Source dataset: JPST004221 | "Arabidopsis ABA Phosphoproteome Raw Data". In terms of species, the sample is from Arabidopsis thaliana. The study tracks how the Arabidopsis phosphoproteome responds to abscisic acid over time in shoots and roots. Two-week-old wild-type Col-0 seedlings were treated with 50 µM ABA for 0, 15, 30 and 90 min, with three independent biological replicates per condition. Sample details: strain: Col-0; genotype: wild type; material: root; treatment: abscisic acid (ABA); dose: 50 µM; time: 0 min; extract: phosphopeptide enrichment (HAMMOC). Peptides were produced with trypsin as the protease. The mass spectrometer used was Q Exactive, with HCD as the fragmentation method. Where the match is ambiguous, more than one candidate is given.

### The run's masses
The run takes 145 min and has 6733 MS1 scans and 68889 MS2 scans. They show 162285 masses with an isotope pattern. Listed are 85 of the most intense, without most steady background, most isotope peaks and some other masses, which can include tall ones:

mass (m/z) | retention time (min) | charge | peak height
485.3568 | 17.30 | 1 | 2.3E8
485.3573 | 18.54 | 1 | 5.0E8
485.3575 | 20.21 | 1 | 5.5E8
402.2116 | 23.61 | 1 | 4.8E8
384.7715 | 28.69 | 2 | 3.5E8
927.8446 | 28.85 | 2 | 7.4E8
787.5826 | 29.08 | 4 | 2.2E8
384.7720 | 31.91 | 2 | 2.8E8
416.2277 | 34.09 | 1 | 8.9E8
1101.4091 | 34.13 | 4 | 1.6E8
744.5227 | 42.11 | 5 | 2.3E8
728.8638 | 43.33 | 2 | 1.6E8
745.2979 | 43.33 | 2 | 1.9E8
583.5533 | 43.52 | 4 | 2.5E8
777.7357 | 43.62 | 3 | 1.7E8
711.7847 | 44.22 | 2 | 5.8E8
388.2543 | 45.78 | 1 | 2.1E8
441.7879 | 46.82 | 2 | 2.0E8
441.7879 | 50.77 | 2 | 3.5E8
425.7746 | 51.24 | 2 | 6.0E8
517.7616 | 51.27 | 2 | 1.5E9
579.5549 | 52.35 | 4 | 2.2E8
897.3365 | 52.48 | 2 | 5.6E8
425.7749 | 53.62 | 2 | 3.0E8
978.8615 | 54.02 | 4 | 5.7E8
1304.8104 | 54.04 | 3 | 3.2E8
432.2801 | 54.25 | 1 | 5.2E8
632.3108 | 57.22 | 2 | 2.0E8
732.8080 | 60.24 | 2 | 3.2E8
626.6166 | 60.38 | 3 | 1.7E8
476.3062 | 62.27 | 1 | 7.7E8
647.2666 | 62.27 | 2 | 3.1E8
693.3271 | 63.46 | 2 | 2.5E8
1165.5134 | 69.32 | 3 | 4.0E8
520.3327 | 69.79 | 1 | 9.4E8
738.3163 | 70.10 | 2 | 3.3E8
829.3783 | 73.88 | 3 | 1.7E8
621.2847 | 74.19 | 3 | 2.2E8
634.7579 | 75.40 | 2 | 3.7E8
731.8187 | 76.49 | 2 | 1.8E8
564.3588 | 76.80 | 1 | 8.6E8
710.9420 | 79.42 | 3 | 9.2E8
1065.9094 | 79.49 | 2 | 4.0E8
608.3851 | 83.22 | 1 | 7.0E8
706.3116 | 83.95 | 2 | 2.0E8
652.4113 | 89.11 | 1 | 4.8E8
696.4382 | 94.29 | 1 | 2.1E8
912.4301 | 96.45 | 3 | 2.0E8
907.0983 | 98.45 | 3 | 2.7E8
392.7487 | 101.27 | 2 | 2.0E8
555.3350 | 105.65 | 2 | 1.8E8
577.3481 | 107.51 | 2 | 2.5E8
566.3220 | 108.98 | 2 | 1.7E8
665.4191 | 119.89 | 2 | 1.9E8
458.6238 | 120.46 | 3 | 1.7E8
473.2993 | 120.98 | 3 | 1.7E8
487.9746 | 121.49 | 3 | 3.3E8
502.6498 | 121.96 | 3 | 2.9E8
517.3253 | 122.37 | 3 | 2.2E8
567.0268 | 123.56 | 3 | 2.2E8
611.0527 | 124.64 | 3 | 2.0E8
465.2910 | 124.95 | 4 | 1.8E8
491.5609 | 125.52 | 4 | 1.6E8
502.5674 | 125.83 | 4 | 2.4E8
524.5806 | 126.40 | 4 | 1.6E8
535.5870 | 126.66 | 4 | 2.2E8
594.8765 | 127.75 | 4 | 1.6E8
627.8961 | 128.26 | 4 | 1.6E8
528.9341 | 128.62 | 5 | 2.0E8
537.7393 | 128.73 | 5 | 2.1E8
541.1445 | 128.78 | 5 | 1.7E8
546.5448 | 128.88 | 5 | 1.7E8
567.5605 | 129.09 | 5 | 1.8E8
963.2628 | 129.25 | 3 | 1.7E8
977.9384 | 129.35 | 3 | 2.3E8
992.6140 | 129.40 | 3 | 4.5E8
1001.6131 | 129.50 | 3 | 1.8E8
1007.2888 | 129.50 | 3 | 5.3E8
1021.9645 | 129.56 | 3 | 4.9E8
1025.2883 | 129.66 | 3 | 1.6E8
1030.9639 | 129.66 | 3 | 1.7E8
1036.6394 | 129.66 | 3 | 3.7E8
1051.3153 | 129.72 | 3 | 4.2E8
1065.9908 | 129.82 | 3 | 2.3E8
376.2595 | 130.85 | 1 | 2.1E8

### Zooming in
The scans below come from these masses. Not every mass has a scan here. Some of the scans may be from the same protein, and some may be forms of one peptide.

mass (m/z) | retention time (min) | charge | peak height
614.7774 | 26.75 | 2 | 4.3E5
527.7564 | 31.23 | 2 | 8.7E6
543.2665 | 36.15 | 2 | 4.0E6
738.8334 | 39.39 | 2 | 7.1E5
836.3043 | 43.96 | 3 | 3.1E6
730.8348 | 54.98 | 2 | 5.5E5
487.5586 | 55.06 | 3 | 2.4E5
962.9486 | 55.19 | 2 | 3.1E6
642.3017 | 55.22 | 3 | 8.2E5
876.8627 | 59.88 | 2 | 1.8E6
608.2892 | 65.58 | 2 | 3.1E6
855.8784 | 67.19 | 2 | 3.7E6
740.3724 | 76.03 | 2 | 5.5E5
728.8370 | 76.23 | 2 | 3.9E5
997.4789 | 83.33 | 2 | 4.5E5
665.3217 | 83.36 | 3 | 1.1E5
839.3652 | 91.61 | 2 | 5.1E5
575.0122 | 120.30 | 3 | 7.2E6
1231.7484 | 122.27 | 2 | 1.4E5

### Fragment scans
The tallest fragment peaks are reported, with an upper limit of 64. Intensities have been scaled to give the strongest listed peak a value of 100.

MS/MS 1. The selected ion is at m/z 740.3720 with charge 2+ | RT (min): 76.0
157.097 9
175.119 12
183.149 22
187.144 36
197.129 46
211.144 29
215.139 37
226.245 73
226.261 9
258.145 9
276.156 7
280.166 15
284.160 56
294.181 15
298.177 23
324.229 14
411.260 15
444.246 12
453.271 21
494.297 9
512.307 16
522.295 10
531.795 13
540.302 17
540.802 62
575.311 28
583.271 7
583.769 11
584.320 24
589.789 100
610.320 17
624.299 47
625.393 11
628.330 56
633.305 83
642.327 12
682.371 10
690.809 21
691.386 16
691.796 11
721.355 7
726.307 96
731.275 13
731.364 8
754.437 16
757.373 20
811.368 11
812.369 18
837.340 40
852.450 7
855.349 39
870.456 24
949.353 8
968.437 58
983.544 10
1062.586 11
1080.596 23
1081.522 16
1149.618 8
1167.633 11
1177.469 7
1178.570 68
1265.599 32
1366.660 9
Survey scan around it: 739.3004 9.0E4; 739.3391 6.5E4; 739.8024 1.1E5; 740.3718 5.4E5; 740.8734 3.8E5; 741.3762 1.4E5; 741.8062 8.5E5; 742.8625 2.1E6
First choice: ITSPLLEPSS(+79.97)VEK (prob. 0.80) / ITSPLLEPS(+79.97)SVEK (prob. 0.20)
Peaks accounted for (first sequence):
ion	m/z
int. PL-CO	183.149
a2	187.144
b2-H2O	197.129
int. PL	211.144
b2	215.139
y2-H2O	258.145
y2	276.156
int. SPL-H2O	280.166
b3-H2O	284.160
int. SPL	298.177
int. PLL	324.229
int. SPLL	411.260
y4-H3PO4	444.246
int. PLLE	453.271
b5-H2O	494.297
b5	512.307
y10-H3PO4^2+	540.802
y11-H3PO4^2+	584.320
y10^2+	589.789
y11-H2O^2+	624.299
b6	625.393
y6-H3PO4	628.330
y11^2+	633.305
p-H3PO4^2+	691.386
y6	726.307
p-H2O^2+	731.364
b7	754.437
y7-H3PO4	757.373
y7-H2O	837.340
y7	855.349
y8-H3PO4	870.456
y8	968.437
y9-H3PO4	983.544
y10-H3PO4	1080.596
y9	1081.522
y11-H3PO4	1167.633
y10	1178.570
y11	1265.599
y12	1366.660

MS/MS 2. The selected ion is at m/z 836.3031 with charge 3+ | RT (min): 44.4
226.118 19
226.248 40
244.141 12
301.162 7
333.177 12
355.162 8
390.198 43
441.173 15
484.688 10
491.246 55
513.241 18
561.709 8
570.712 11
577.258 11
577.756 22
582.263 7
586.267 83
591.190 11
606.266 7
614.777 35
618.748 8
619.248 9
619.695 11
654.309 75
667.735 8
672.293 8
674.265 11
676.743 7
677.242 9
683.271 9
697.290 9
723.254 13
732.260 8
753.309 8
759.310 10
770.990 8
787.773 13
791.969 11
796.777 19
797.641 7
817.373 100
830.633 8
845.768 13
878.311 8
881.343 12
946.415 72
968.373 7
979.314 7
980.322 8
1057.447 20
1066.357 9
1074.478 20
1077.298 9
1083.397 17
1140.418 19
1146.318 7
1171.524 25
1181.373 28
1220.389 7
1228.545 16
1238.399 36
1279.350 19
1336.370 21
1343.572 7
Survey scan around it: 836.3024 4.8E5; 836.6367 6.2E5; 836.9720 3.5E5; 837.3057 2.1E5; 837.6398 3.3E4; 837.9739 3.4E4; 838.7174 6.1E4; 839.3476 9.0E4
First choice: RSGPDS(+79.97)DS(+79.97)DSDGPQEYYTGGEK (prob. 0.98)
Peaks accounted for:
ion	m/z
int. PQ	226.118
b2	244.141
b3	301.162
y3	333.177
int. PQE	355.162
y4	390.198
y5	491.246
b5	513.241
y10-H2O^2+	577.258
y10-NH3^2+	577.756
b6-H3PO4	582.263
y10^2+	586.267
b11-H3PO4^2+	591.190
y11-NH3^2+	606.266
y11^2+	614.777
b12-H3PO4^2+	619.695
y6	654.309
y12^2+	672.293
b7-H3PO4	697.290
b14-H3PO4^2+	732.260
b15-H3PO4^2+	796.777
y7	817.373
p-NH3^3+	830.633
b15^2+	845.768
b16-H3PO4^2+	878.311
y8	946.415
b9-H3PO4	979.314
b9-H3PO4 isotope	980.322
y9-NH3	1057.447
b10-H3PO4	1066.357
y9	1074.478
b9	1077.298
y20-H3PO4^2+	1083.397
b10-H2O	1146.318
y10	1171.524
b11-H3PO4	1181.373
y11	1228.545
b12-H3PO4	1238.399
b11	1279.350
b12	1336.370
y12	1343.572

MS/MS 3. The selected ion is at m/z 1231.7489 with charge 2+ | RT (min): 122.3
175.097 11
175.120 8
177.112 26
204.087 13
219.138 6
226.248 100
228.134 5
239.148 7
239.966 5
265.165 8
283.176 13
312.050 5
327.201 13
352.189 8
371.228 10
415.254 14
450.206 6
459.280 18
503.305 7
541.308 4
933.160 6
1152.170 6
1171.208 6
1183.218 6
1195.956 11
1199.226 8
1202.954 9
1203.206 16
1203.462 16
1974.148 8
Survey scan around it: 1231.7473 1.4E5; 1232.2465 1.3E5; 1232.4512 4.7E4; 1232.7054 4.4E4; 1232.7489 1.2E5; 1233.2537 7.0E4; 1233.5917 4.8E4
First choice: none found

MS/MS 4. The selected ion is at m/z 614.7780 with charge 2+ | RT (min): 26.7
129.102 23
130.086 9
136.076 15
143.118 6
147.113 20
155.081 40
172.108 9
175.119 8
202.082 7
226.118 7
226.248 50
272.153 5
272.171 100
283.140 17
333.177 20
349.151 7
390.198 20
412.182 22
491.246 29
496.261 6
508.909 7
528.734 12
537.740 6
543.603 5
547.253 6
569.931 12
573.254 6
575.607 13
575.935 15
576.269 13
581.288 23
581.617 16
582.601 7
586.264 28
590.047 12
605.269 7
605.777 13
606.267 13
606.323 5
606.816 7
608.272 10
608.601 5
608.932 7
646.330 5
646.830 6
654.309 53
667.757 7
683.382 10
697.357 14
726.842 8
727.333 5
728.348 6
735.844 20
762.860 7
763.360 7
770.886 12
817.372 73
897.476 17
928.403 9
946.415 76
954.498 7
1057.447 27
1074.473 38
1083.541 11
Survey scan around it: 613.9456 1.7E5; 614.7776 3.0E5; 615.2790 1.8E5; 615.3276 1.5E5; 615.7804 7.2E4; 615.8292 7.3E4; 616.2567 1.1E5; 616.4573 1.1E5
Against scan 2, this peptide measures about 1278.35 Da lighter. Recurring here: scan 2's y3, y4, y5, y6, y7, y8, y9 and y10^2+.
First choice: GPQEYYTGGEK (prob. 0.99)
Peaks accounted for:
ion	m/z
y1-H2O	129.102
y1-NH3	130.086
immonium Y	136.076
y1	147.113
b2	155.081
int. PQ	226.118
b3	283.140
y3	333.177
y4	390.198
b4	412.182
y5	491.246
y9-H2O^2+	528.734
y9^2+	537.740
y10^2+	586.264
p-H2O^2+	605.777
p-NH3^2+	606.267
y6	654.309
y7	817.372
y8-H2O	928.403
y8	946.415
y9-NH3	1057.447
y9	1074.473

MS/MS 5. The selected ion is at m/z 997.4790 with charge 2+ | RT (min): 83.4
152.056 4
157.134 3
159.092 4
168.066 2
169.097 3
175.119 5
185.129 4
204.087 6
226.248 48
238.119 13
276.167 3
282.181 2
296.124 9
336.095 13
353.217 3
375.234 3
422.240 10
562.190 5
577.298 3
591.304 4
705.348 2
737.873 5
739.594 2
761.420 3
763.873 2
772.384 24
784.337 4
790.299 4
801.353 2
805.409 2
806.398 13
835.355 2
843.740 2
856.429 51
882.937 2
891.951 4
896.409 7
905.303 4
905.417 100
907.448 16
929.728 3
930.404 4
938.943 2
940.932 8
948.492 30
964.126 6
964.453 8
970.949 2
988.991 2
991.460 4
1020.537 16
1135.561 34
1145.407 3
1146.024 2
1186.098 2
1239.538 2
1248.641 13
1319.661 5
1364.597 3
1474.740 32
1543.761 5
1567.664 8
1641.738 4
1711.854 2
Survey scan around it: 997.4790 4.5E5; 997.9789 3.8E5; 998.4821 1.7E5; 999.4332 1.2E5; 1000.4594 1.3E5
First choice: IAPAS(+79.97)PEIDLTTNSEVTR (prob. 0.99)
Peaks accounted for:
ion	m/z
a2	157.134
int. AP	169.097
y1	175.119
b2	185.129
y2	276.167
b3	282.181
int. PAS(+79.97)	336.095
b4	353.217
y3	375.234
b5-H3PO4	422.240
int. PAS(+79.97)PE	562.190
y5	591.304
y6	705.348
y13^2+	737.873
b8-H3PO4	761.420
y14-H3PO4^2+	772.384
y7	806.398
y16-H3PO4^2+	856.429
y17-H3PO4^2+	891.951
y16-H2O^2+	896.409
y16^2+	905.417
y8	907.448
y17^2+	940.932
p-H3PO4^2+	948.492
y9	1020.537
y10	1135.561
y11	1248.641
y13	1474.740
y14-H3PO4	1543.761
y14	1641.738
y16-H3PO4	1711.854

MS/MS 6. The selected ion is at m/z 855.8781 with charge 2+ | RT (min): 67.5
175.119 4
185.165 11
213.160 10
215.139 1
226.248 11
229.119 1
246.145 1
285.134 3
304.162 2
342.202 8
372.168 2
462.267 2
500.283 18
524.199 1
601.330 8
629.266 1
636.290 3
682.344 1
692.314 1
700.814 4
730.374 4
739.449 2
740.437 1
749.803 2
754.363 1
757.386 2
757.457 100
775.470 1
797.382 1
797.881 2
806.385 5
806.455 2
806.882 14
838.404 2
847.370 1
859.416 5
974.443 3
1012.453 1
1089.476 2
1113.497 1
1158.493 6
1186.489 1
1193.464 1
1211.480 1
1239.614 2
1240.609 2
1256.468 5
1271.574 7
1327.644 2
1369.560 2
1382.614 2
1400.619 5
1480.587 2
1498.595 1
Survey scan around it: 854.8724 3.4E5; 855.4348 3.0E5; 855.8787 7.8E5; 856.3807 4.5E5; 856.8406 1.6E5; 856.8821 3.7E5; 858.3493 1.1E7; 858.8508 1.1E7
First choice: LVELS(+79.97)DDEETPVER (prob. 0.99)
Peaks accounted for:
ion	m/z
y1	175.119
a2	185.165
b2	213.160
int. VE	229.119
y2	304.162
b3	342.202
y4	500.283
y5	601.330
y11-H3PO4^2+	636.290
y12-H3PO4^2+	700.814
y6	730.374
y12^2+	749.803
b7-H3PO4	754.363
p-H3PO4^2+	806.882
p-NH3^2+	847.370
y7	859.416
y8	974.443
b9-H3PO4	1012.453
y9	1089.476
b10-H3PO4	1113.497
y10-H3PO4	1158.493
b10-H2O	1193.464
b10	1211.480
y10	1256.468
y11-H3PO4	1271.574
y11	1369.560
y12-H3PO4	1400.619
y12-H2O	1480.587
y12	1498.595

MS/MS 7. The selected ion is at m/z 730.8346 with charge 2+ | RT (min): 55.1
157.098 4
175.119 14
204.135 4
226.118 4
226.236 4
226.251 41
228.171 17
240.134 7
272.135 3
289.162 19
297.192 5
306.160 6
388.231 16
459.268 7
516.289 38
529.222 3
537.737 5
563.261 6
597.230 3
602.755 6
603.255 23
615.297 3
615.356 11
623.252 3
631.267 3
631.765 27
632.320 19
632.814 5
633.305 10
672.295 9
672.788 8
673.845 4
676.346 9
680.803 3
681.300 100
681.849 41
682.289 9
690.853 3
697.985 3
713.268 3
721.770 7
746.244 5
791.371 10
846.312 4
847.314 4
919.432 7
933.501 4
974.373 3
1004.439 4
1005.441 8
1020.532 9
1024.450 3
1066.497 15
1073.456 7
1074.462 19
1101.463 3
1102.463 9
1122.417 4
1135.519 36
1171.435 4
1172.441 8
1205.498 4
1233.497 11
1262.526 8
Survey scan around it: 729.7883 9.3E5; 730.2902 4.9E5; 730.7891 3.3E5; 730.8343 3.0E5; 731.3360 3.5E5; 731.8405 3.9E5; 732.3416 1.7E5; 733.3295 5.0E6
First choice: VKS(+79.97)FQDLQEMR (prob. 0.99)
Peaks accounted for:
ion	m/z
y1	175.119
b2	228.171
b3-H3PO4	297.192
y2	306.160
y4	563.261
y10-H2O^2+	672.295
y10-NH3^2+	672.788
y5	676.346
y10^2+	681.300
p-H3PO4^2+	681.849
y6	791.371
y7	919.432
y8	1066.497
y9-H3PO4	1135.519
y9	1233.497

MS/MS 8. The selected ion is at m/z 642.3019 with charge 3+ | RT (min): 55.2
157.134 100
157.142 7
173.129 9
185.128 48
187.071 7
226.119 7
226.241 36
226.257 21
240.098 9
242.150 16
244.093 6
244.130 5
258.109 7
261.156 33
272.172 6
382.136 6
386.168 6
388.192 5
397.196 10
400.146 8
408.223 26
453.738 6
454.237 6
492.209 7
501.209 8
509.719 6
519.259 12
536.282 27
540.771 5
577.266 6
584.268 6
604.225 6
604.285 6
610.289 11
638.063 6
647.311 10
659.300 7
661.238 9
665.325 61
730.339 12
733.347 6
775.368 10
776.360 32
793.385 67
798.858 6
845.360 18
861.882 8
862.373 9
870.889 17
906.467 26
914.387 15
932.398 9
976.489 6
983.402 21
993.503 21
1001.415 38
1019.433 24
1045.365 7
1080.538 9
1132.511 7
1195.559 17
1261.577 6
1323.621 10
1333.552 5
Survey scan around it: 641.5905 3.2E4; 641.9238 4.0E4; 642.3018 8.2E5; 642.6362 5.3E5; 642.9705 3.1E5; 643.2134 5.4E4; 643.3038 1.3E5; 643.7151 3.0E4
First choice: AIGSGSEGADSSLQEQFNK (prob. 0.99)
Peaks accounted for:
ion	m/z
a2	157.134
b2	185.128
int. EG	187.071
int. QE-H2O	240.098
b3	242.150
int. GAD	244.093
y2-NH3	244.130
int. QE	258.109
y2	261.156
int. QEQ	386.168
y6-H2O^2+	388.192
y6^2+	397.196
y3	408.223
y7^2+	453.738
y7^2+ isotope	454.237
y4-NH3	519.259
y4	536.282
y9^2+	540.771
b7-H2O	584.268
y5-H2O	647.311
b8	659.300
y5	665.325
b9	730.339
y6-H2O	775.368
y6-NH3	776.360
y6	793.385
y15^2+	798.858
b10	845.360
y17-H2O^2+	861.882
y17-NH3^2+	862.373
y17^2+	870.889
y7	906.467
b11-H2O	914.387
b11	932.398
y8	993.503
b12-H2O	1001.415
b12	1019.433
y9	1080.538
b13	1132.511
y10	1195.559
y12	1323.621

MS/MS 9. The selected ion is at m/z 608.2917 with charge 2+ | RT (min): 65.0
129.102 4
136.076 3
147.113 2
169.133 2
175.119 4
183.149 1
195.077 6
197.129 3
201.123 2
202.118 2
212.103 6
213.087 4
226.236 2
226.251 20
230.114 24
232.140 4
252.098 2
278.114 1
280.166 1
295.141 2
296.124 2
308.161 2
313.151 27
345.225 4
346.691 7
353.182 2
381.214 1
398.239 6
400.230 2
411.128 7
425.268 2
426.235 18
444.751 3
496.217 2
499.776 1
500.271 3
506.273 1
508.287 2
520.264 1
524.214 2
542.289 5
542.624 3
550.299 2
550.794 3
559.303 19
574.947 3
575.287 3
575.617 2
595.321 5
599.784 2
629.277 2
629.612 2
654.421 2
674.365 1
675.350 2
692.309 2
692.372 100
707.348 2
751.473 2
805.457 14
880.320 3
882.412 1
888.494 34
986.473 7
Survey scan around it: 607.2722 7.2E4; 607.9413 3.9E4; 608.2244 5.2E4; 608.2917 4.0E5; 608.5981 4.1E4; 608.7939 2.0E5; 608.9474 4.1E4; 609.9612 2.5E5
First choice: TQT(+79.97)LPSYLGR (prob. 0.99)
Peaks accounted for:
ion	m/z
immonium Y	136.076
y1	175.119
a2	202.118
b2-H2O	212.103
b2-NH3	213.087
b2	230.114
y2	232.140
b3-H3PO4	313.151
y3	345.225
y6^2+	346.691
b3	411.128
b4-H3PO4	426.235
y8-H3PO4^2+	444.751
a4	496.217
y4	508.287
b4	524.214
p-H3PO4^2+	559.303
y5	595.321
p-NH3^2+	599.784
y6-H2O	674.365
y6-NH3	675.350
y6	692.372
y7	805.457
y8-H3PO4	888.494
y8	986.473

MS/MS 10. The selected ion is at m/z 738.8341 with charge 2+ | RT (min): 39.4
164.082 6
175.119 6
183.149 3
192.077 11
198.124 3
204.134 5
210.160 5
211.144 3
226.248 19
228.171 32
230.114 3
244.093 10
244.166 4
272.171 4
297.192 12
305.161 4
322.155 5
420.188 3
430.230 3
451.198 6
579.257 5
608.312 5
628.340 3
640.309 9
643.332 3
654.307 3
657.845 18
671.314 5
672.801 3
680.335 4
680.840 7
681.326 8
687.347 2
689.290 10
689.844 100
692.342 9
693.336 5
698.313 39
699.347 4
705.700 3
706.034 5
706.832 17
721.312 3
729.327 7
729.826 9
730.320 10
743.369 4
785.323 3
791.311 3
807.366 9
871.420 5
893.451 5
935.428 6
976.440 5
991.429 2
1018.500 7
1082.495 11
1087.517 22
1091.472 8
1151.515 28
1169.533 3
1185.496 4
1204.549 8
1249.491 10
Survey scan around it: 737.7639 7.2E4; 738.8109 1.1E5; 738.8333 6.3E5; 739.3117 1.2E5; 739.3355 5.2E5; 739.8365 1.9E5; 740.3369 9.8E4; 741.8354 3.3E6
Against scan 7, this peptide measures about 16.00 Da heavier. The peaks in common include that scan's b2 and y1. Moved by the same mass: that scan's y2 to 322.155, y4 to 579.257, y5 to 692.342, y6 to 807.366, y7 to 935.428.
First choice: VKS(+79.97)FQDLQEM(+15.99)R (prob. 0.99)
Peaks accounted for:
ion	m/z
y1	175.119
b2-H2O	210.160
b2-NH3	211.144
b2	228.171
int. QD	244.093
b3-H3PO4	297.192
y2	322.155
y3	451.198
y4	579.257
y5-CH4SO	628.340
y10-H3PO4^2+	640.309
b6-H3PO4	687.347
p-H3PO4^2+	689.844
y5	692.342
p-CH4SO^2+	706.832
p-H2O^2+	729.826
p-NH3^2+	730.320
y6-CH4SO	743.369
b6	785.323
y6	807.366
y7	935.428
y8-CH4SO	1018.500
y8	1082.495
y9-H3PO4	1151.515
y9-CH4SO	1185.496
y9	1249.491

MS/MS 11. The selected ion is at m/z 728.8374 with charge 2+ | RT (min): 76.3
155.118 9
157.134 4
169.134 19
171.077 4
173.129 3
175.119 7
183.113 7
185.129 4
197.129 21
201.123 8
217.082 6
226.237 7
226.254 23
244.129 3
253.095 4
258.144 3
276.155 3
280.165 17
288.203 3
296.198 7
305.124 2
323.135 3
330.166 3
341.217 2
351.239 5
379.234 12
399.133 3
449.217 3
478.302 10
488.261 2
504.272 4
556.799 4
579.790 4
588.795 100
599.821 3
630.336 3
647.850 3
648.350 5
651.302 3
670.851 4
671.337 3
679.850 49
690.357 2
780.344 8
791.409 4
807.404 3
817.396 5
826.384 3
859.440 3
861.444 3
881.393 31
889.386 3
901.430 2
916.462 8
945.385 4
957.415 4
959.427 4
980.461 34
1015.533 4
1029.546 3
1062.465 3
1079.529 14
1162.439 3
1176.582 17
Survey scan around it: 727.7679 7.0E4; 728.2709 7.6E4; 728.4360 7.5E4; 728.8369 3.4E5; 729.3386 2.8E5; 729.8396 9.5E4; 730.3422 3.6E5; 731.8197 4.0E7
First choice: S(+79.97)LPVVTEM(+15.99)DIEK (prob. 0.99)
Peaks accounted for:
ion	m/z
int. PV-CO	169.134
int. VT-CO	173.129
b2-H3PO4	183.113
int. PV	197.129
int. VT	201.123
a2	253.095
y2-H2O	258.144
y2	276.155
b3-H3PO4	280.165
int. PVV	296.198
int. VTE	330.166
b4-H3PO4	379.234
b5-H3PO4	478.302
y10-CH4SO^2+	556.799
y10-H2O^2+	579.790
y10^2+	588.795
y5	651.302
p-H3PO4^2+	679.850
y6	780.344
y7-CH4SO	817.396
y7	881.393
y8-CH4SO	916.462
y8	980.461
y9-CH4SO	1015.533
y9	1079.529
y10	1176.582

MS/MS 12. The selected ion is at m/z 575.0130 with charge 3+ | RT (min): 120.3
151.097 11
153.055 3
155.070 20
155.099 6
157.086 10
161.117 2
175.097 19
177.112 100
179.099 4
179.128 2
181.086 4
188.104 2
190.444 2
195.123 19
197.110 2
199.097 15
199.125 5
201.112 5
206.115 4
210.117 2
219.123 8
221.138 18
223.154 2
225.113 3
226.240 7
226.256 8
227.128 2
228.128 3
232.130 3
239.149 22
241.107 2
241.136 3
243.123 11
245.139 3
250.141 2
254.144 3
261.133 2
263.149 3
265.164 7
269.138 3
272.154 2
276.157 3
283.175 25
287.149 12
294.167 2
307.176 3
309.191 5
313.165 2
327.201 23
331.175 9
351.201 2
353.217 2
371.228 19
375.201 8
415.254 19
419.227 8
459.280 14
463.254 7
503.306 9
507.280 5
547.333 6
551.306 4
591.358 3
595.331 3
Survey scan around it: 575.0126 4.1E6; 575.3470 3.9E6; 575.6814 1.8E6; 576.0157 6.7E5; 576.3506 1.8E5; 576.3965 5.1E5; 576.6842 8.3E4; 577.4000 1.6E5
First choice: not identified

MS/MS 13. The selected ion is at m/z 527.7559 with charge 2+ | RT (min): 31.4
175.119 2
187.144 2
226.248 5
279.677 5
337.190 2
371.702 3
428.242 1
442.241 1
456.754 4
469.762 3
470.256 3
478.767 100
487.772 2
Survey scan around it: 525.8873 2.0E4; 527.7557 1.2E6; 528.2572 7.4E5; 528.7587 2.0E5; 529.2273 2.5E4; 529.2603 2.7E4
First choice: TLS(+79.97)DLNRR (prob. 0.95)
Peaks accounted for:
ion	m/z
y1	175.119
a2	187.144
y4^2+	279.677
y5^2+	337.190
y6-H3PO4^2+	371.702
y3-NH3	428.242
p-H3PO4^2+	478.767

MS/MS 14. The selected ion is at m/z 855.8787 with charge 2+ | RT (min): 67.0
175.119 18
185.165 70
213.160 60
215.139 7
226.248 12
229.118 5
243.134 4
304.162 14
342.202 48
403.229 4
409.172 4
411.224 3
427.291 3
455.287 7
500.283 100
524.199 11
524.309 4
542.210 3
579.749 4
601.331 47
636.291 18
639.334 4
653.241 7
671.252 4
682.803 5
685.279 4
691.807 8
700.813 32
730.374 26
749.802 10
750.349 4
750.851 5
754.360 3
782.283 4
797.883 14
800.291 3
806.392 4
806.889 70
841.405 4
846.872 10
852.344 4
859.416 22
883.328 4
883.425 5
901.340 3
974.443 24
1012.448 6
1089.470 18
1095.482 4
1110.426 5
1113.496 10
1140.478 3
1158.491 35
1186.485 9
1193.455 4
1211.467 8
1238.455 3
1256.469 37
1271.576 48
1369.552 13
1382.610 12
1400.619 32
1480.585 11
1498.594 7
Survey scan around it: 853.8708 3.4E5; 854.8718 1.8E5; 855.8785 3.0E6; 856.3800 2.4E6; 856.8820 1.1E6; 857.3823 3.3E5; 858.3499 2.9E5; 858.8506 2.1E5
Same precursor as scan 6 and at about the same time. Shared peaks include scan 6's y6, y7, y8, y9, y10, y11, y12 and y12^2+.
First choice: LVELS(+79.97)DDEETPVER (prob. 0.99)
Peaks accounted for:
ion	m/z
y1	175.119
a2	185.165
b2	213.160
int. EL-CO	215.139
int. VE	229.118
int. EL	243.134
y2	304.162
b3	342.202
y3	403.229
a4	427.291
b4	455.287
y4	500.283
b5-H3PO4	524.309
y10-H3PO4^2+	579.749
y5	601.331
y11-H3PO4^2+	636.291
b6-H3PO4	639.334
y11^2+	685.279
y12-H3PO4^2+	700.813
y6	730.374
y12^2+	749.802
y13-H3PO4^2+	750.349
y13-H3PO4^2+ isotope	750.851
b7-H3PO4	754.360
p-H3PO4^2+	806.889
y7-H2O	841.405
p-H2O^2+	846.872
b7	852.344
y7	859.416
y8	974.443
b9-H3PO4	1012.448
y9	1089.470
b9	1110.426
b10-H3PO4	1113.496
y10-H3PO4	1158.491
b10-H2O	1193.455
b10	1211.467
y10-H2O	1238.455
y10	1256.469
y11-H3PO4	1271.576
y11	1369.552
y12-H3PO4	1400.619
y12-H2O	1480.585
y12	1498.594

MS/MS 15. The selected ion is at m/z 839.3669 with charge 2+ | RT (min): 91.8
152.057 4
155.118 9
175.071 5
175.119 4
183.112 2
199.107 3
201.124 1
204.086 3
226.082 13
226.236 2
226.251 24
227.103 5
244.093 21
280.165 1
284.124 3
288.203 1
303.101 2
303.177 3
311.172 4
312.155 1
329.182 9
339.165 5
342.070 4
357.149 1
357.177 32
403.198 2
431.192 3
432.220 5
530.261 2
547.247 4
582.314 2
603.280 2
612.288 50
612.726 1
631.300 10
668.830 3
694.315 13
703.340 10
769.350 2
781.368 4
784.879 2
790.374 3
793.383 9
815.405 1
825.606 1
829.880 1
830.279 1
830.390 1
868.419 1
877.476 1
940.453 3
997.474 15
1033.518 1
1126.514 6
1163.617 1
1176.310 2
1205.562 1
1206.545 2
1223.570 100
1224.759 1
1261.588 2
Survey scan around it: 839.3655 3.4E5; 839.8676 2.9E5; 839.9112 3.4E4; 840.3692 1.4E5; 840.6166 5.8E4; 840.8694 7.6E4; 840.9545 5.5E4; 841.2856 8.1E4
First choice: SSS(+79.97)IPEGFVFDEQR (prob. 0.90)
Peaks accounted for:
ion	m/z
b2	175.071
y1	175.119
int. PE-CO	199.107
int. PE	227.103
b3-H3PO4	244.093
int. PEG	284.124
y2	303.177
b3	342.070
b4-H3PO4	357.177
int. PEGF	431.192
y3	432.220
int. PEGFV	530.261
y4	547.247
y10-H2O^2+	603.280
y10^2+	612.288
y11^2+	668.830
y5	694.315
y12-H3PO4^2+	703.340
p-H3PO4^2+	790.374
y6	793.383
y7	940.453
y8	997.474
y9	1126.514
y10-H2O	1205.562
y10-NH3	1206.545
y10	1223.570

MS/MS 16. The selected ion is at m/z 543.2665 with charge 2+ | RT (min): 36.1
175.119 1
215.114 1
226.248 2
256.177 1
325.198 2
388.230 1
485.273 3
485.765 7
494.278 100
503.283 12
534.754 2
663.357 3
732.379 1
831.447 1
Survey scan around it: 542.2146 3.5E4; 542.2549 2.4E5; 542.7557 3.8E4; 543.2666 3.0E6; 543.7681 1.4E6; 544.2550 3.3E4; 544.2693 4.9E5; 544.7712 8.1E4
First choice: RVS(+79.97)FQGVGR (prob. 0.99)
Peaks accounted for:
ion	m/z
y1	175.119
y2-NH3	215.114
b2	256.177
b3-H3PO4	325.198
y4	388.230
p-H3PO4^2+	494.278
p-NH3^2+	534.754
y6	663.357
y7-H3PO4	732.379
y8-H3PO4	831.447

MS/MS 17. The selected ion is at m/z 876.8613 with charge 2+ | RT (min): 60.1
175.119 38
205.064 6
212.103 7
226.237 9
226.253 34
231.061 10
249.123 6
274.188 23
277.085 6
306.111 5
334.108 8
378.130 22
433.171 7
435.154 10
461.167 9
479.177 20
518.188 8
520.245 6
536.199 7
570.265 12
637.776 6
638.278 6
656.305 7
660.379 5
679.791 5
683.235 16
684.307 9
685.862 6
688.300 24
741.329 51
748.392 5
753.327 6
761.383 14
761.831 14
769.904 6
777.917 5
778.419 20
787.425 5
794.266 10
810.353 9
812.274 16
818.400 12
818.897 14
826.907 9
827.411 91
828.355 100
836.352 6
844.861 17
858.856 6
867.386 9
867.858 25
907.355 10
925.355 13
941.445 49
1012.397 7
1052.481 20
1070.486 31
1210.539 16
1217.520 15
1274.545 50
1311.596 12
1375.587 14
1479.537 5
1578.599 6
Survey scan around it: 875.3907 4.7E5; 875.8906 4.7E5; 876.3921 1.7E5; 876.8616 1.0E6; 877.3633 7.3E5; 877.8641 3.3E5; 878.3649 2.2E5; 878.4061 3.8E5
First choice: no peptide assigned

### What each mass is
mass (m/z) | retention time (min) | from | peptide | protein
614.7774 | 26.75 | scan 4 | GPQEYYTGGEK | PUX4
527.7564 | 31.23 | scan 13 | TLS(+79.97)DLNRR | PUX4 (or a close relative)
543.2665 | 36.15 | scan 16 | RVS(+79.97)FQGVGR | PUX4
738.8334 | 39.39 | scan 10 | VKS(+79.97)FQDLQEM(+15.99)R | Regulator of telomere elongation helicase 1 homolog (A0A7G2EA80)
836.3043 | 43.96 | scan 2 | RSGPDS(+79.97)DS(+79.97)DSDGPQEYYTGGEK | PUX4
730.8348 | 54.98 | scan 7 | VKS(+79.97)FQDLQEMR | Regulator of telomere elongation helicase 1 homolog (A0A7G2EA80)
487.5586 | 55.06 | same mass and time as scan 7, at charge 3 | VKS(+79.97)FQDLQEMR | Regulator of telomere elongation helicase 1 homolog (A0A7G2EA80)
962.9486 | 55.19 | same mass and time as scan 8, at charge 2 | AIGSGSEGADSSLQEQFNK | PAE1 (or a close relative)
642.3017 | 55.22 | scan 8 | AIGSGSEGADSSLQEQFNK | PAE1 (or a close relative)
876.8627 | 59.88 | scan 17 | unknown | -
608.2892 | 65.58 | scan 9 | TQT(+79.97)LPSYLGR | Serine/arginine repetitive matrix protein (Q9LIM3)
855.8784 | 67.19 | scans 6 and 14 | LVELS(+79.97)DDEETPVER | Regulator of telomere elongation helicase 1 homolog (A0A7G2EA80)
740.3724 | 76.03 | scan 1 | ITSPLLEPSS(+79.97)VEK (site uncertain) | PAE1 (or a close relative)
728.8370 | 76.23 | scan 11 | S(+79.97)LPVVTEM(+15.99)DIEK | AFP4
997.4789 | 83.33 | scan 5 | IAPAS(+79.97)PEIDLTTNSEVTR | a variant or close relative of Lysine--tRNA ligase (A0A7G2ELN3)
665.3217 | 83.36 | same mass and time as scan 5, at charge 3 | IAPAS(+79.97)PEIDLTTNSEVTR | a variant or close relative of Lysine--tRNA ligase (A0A7G2ELN3)
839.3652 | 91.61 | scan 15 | SSS(+79.97)IPEGFVFDEQR | AFP4
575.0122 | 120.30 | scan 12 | unknown | -
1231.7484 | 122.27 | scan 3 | unknown | -

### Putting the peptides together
- Scans 1 and 8: 2 peptides of Proteasome subunit alpha type-5-A (PAE1, O81149). These scans cover residues 54-66 and 167-185 of its 237 residues. Each could also come from a close relative.
- Scans 2, 4, 13 and 16: 4 peptides of Plant UBX domain-containing protein 4 (PUX4, Q8RWU7). These scans cover residues 20-48 and 179-187 of its 303 residues. 1 of the peptides could also come from a close relative.
- Scans 6, 7, 10 and 14: 2 peptides of Regulator of telomere elongation helicase 1 homolog (AT9943_LOCUS5964, A0A7G2EA80). These scans cover residues 410-420 and 1524-1537 of its 1689 residues.
- Scans 11 and 15: 2 peptides of Ninja-family protein AFP4 (AFP4, Q9S7Z2). These scans cover residues 92-105 and 133-144 of its 319 residues.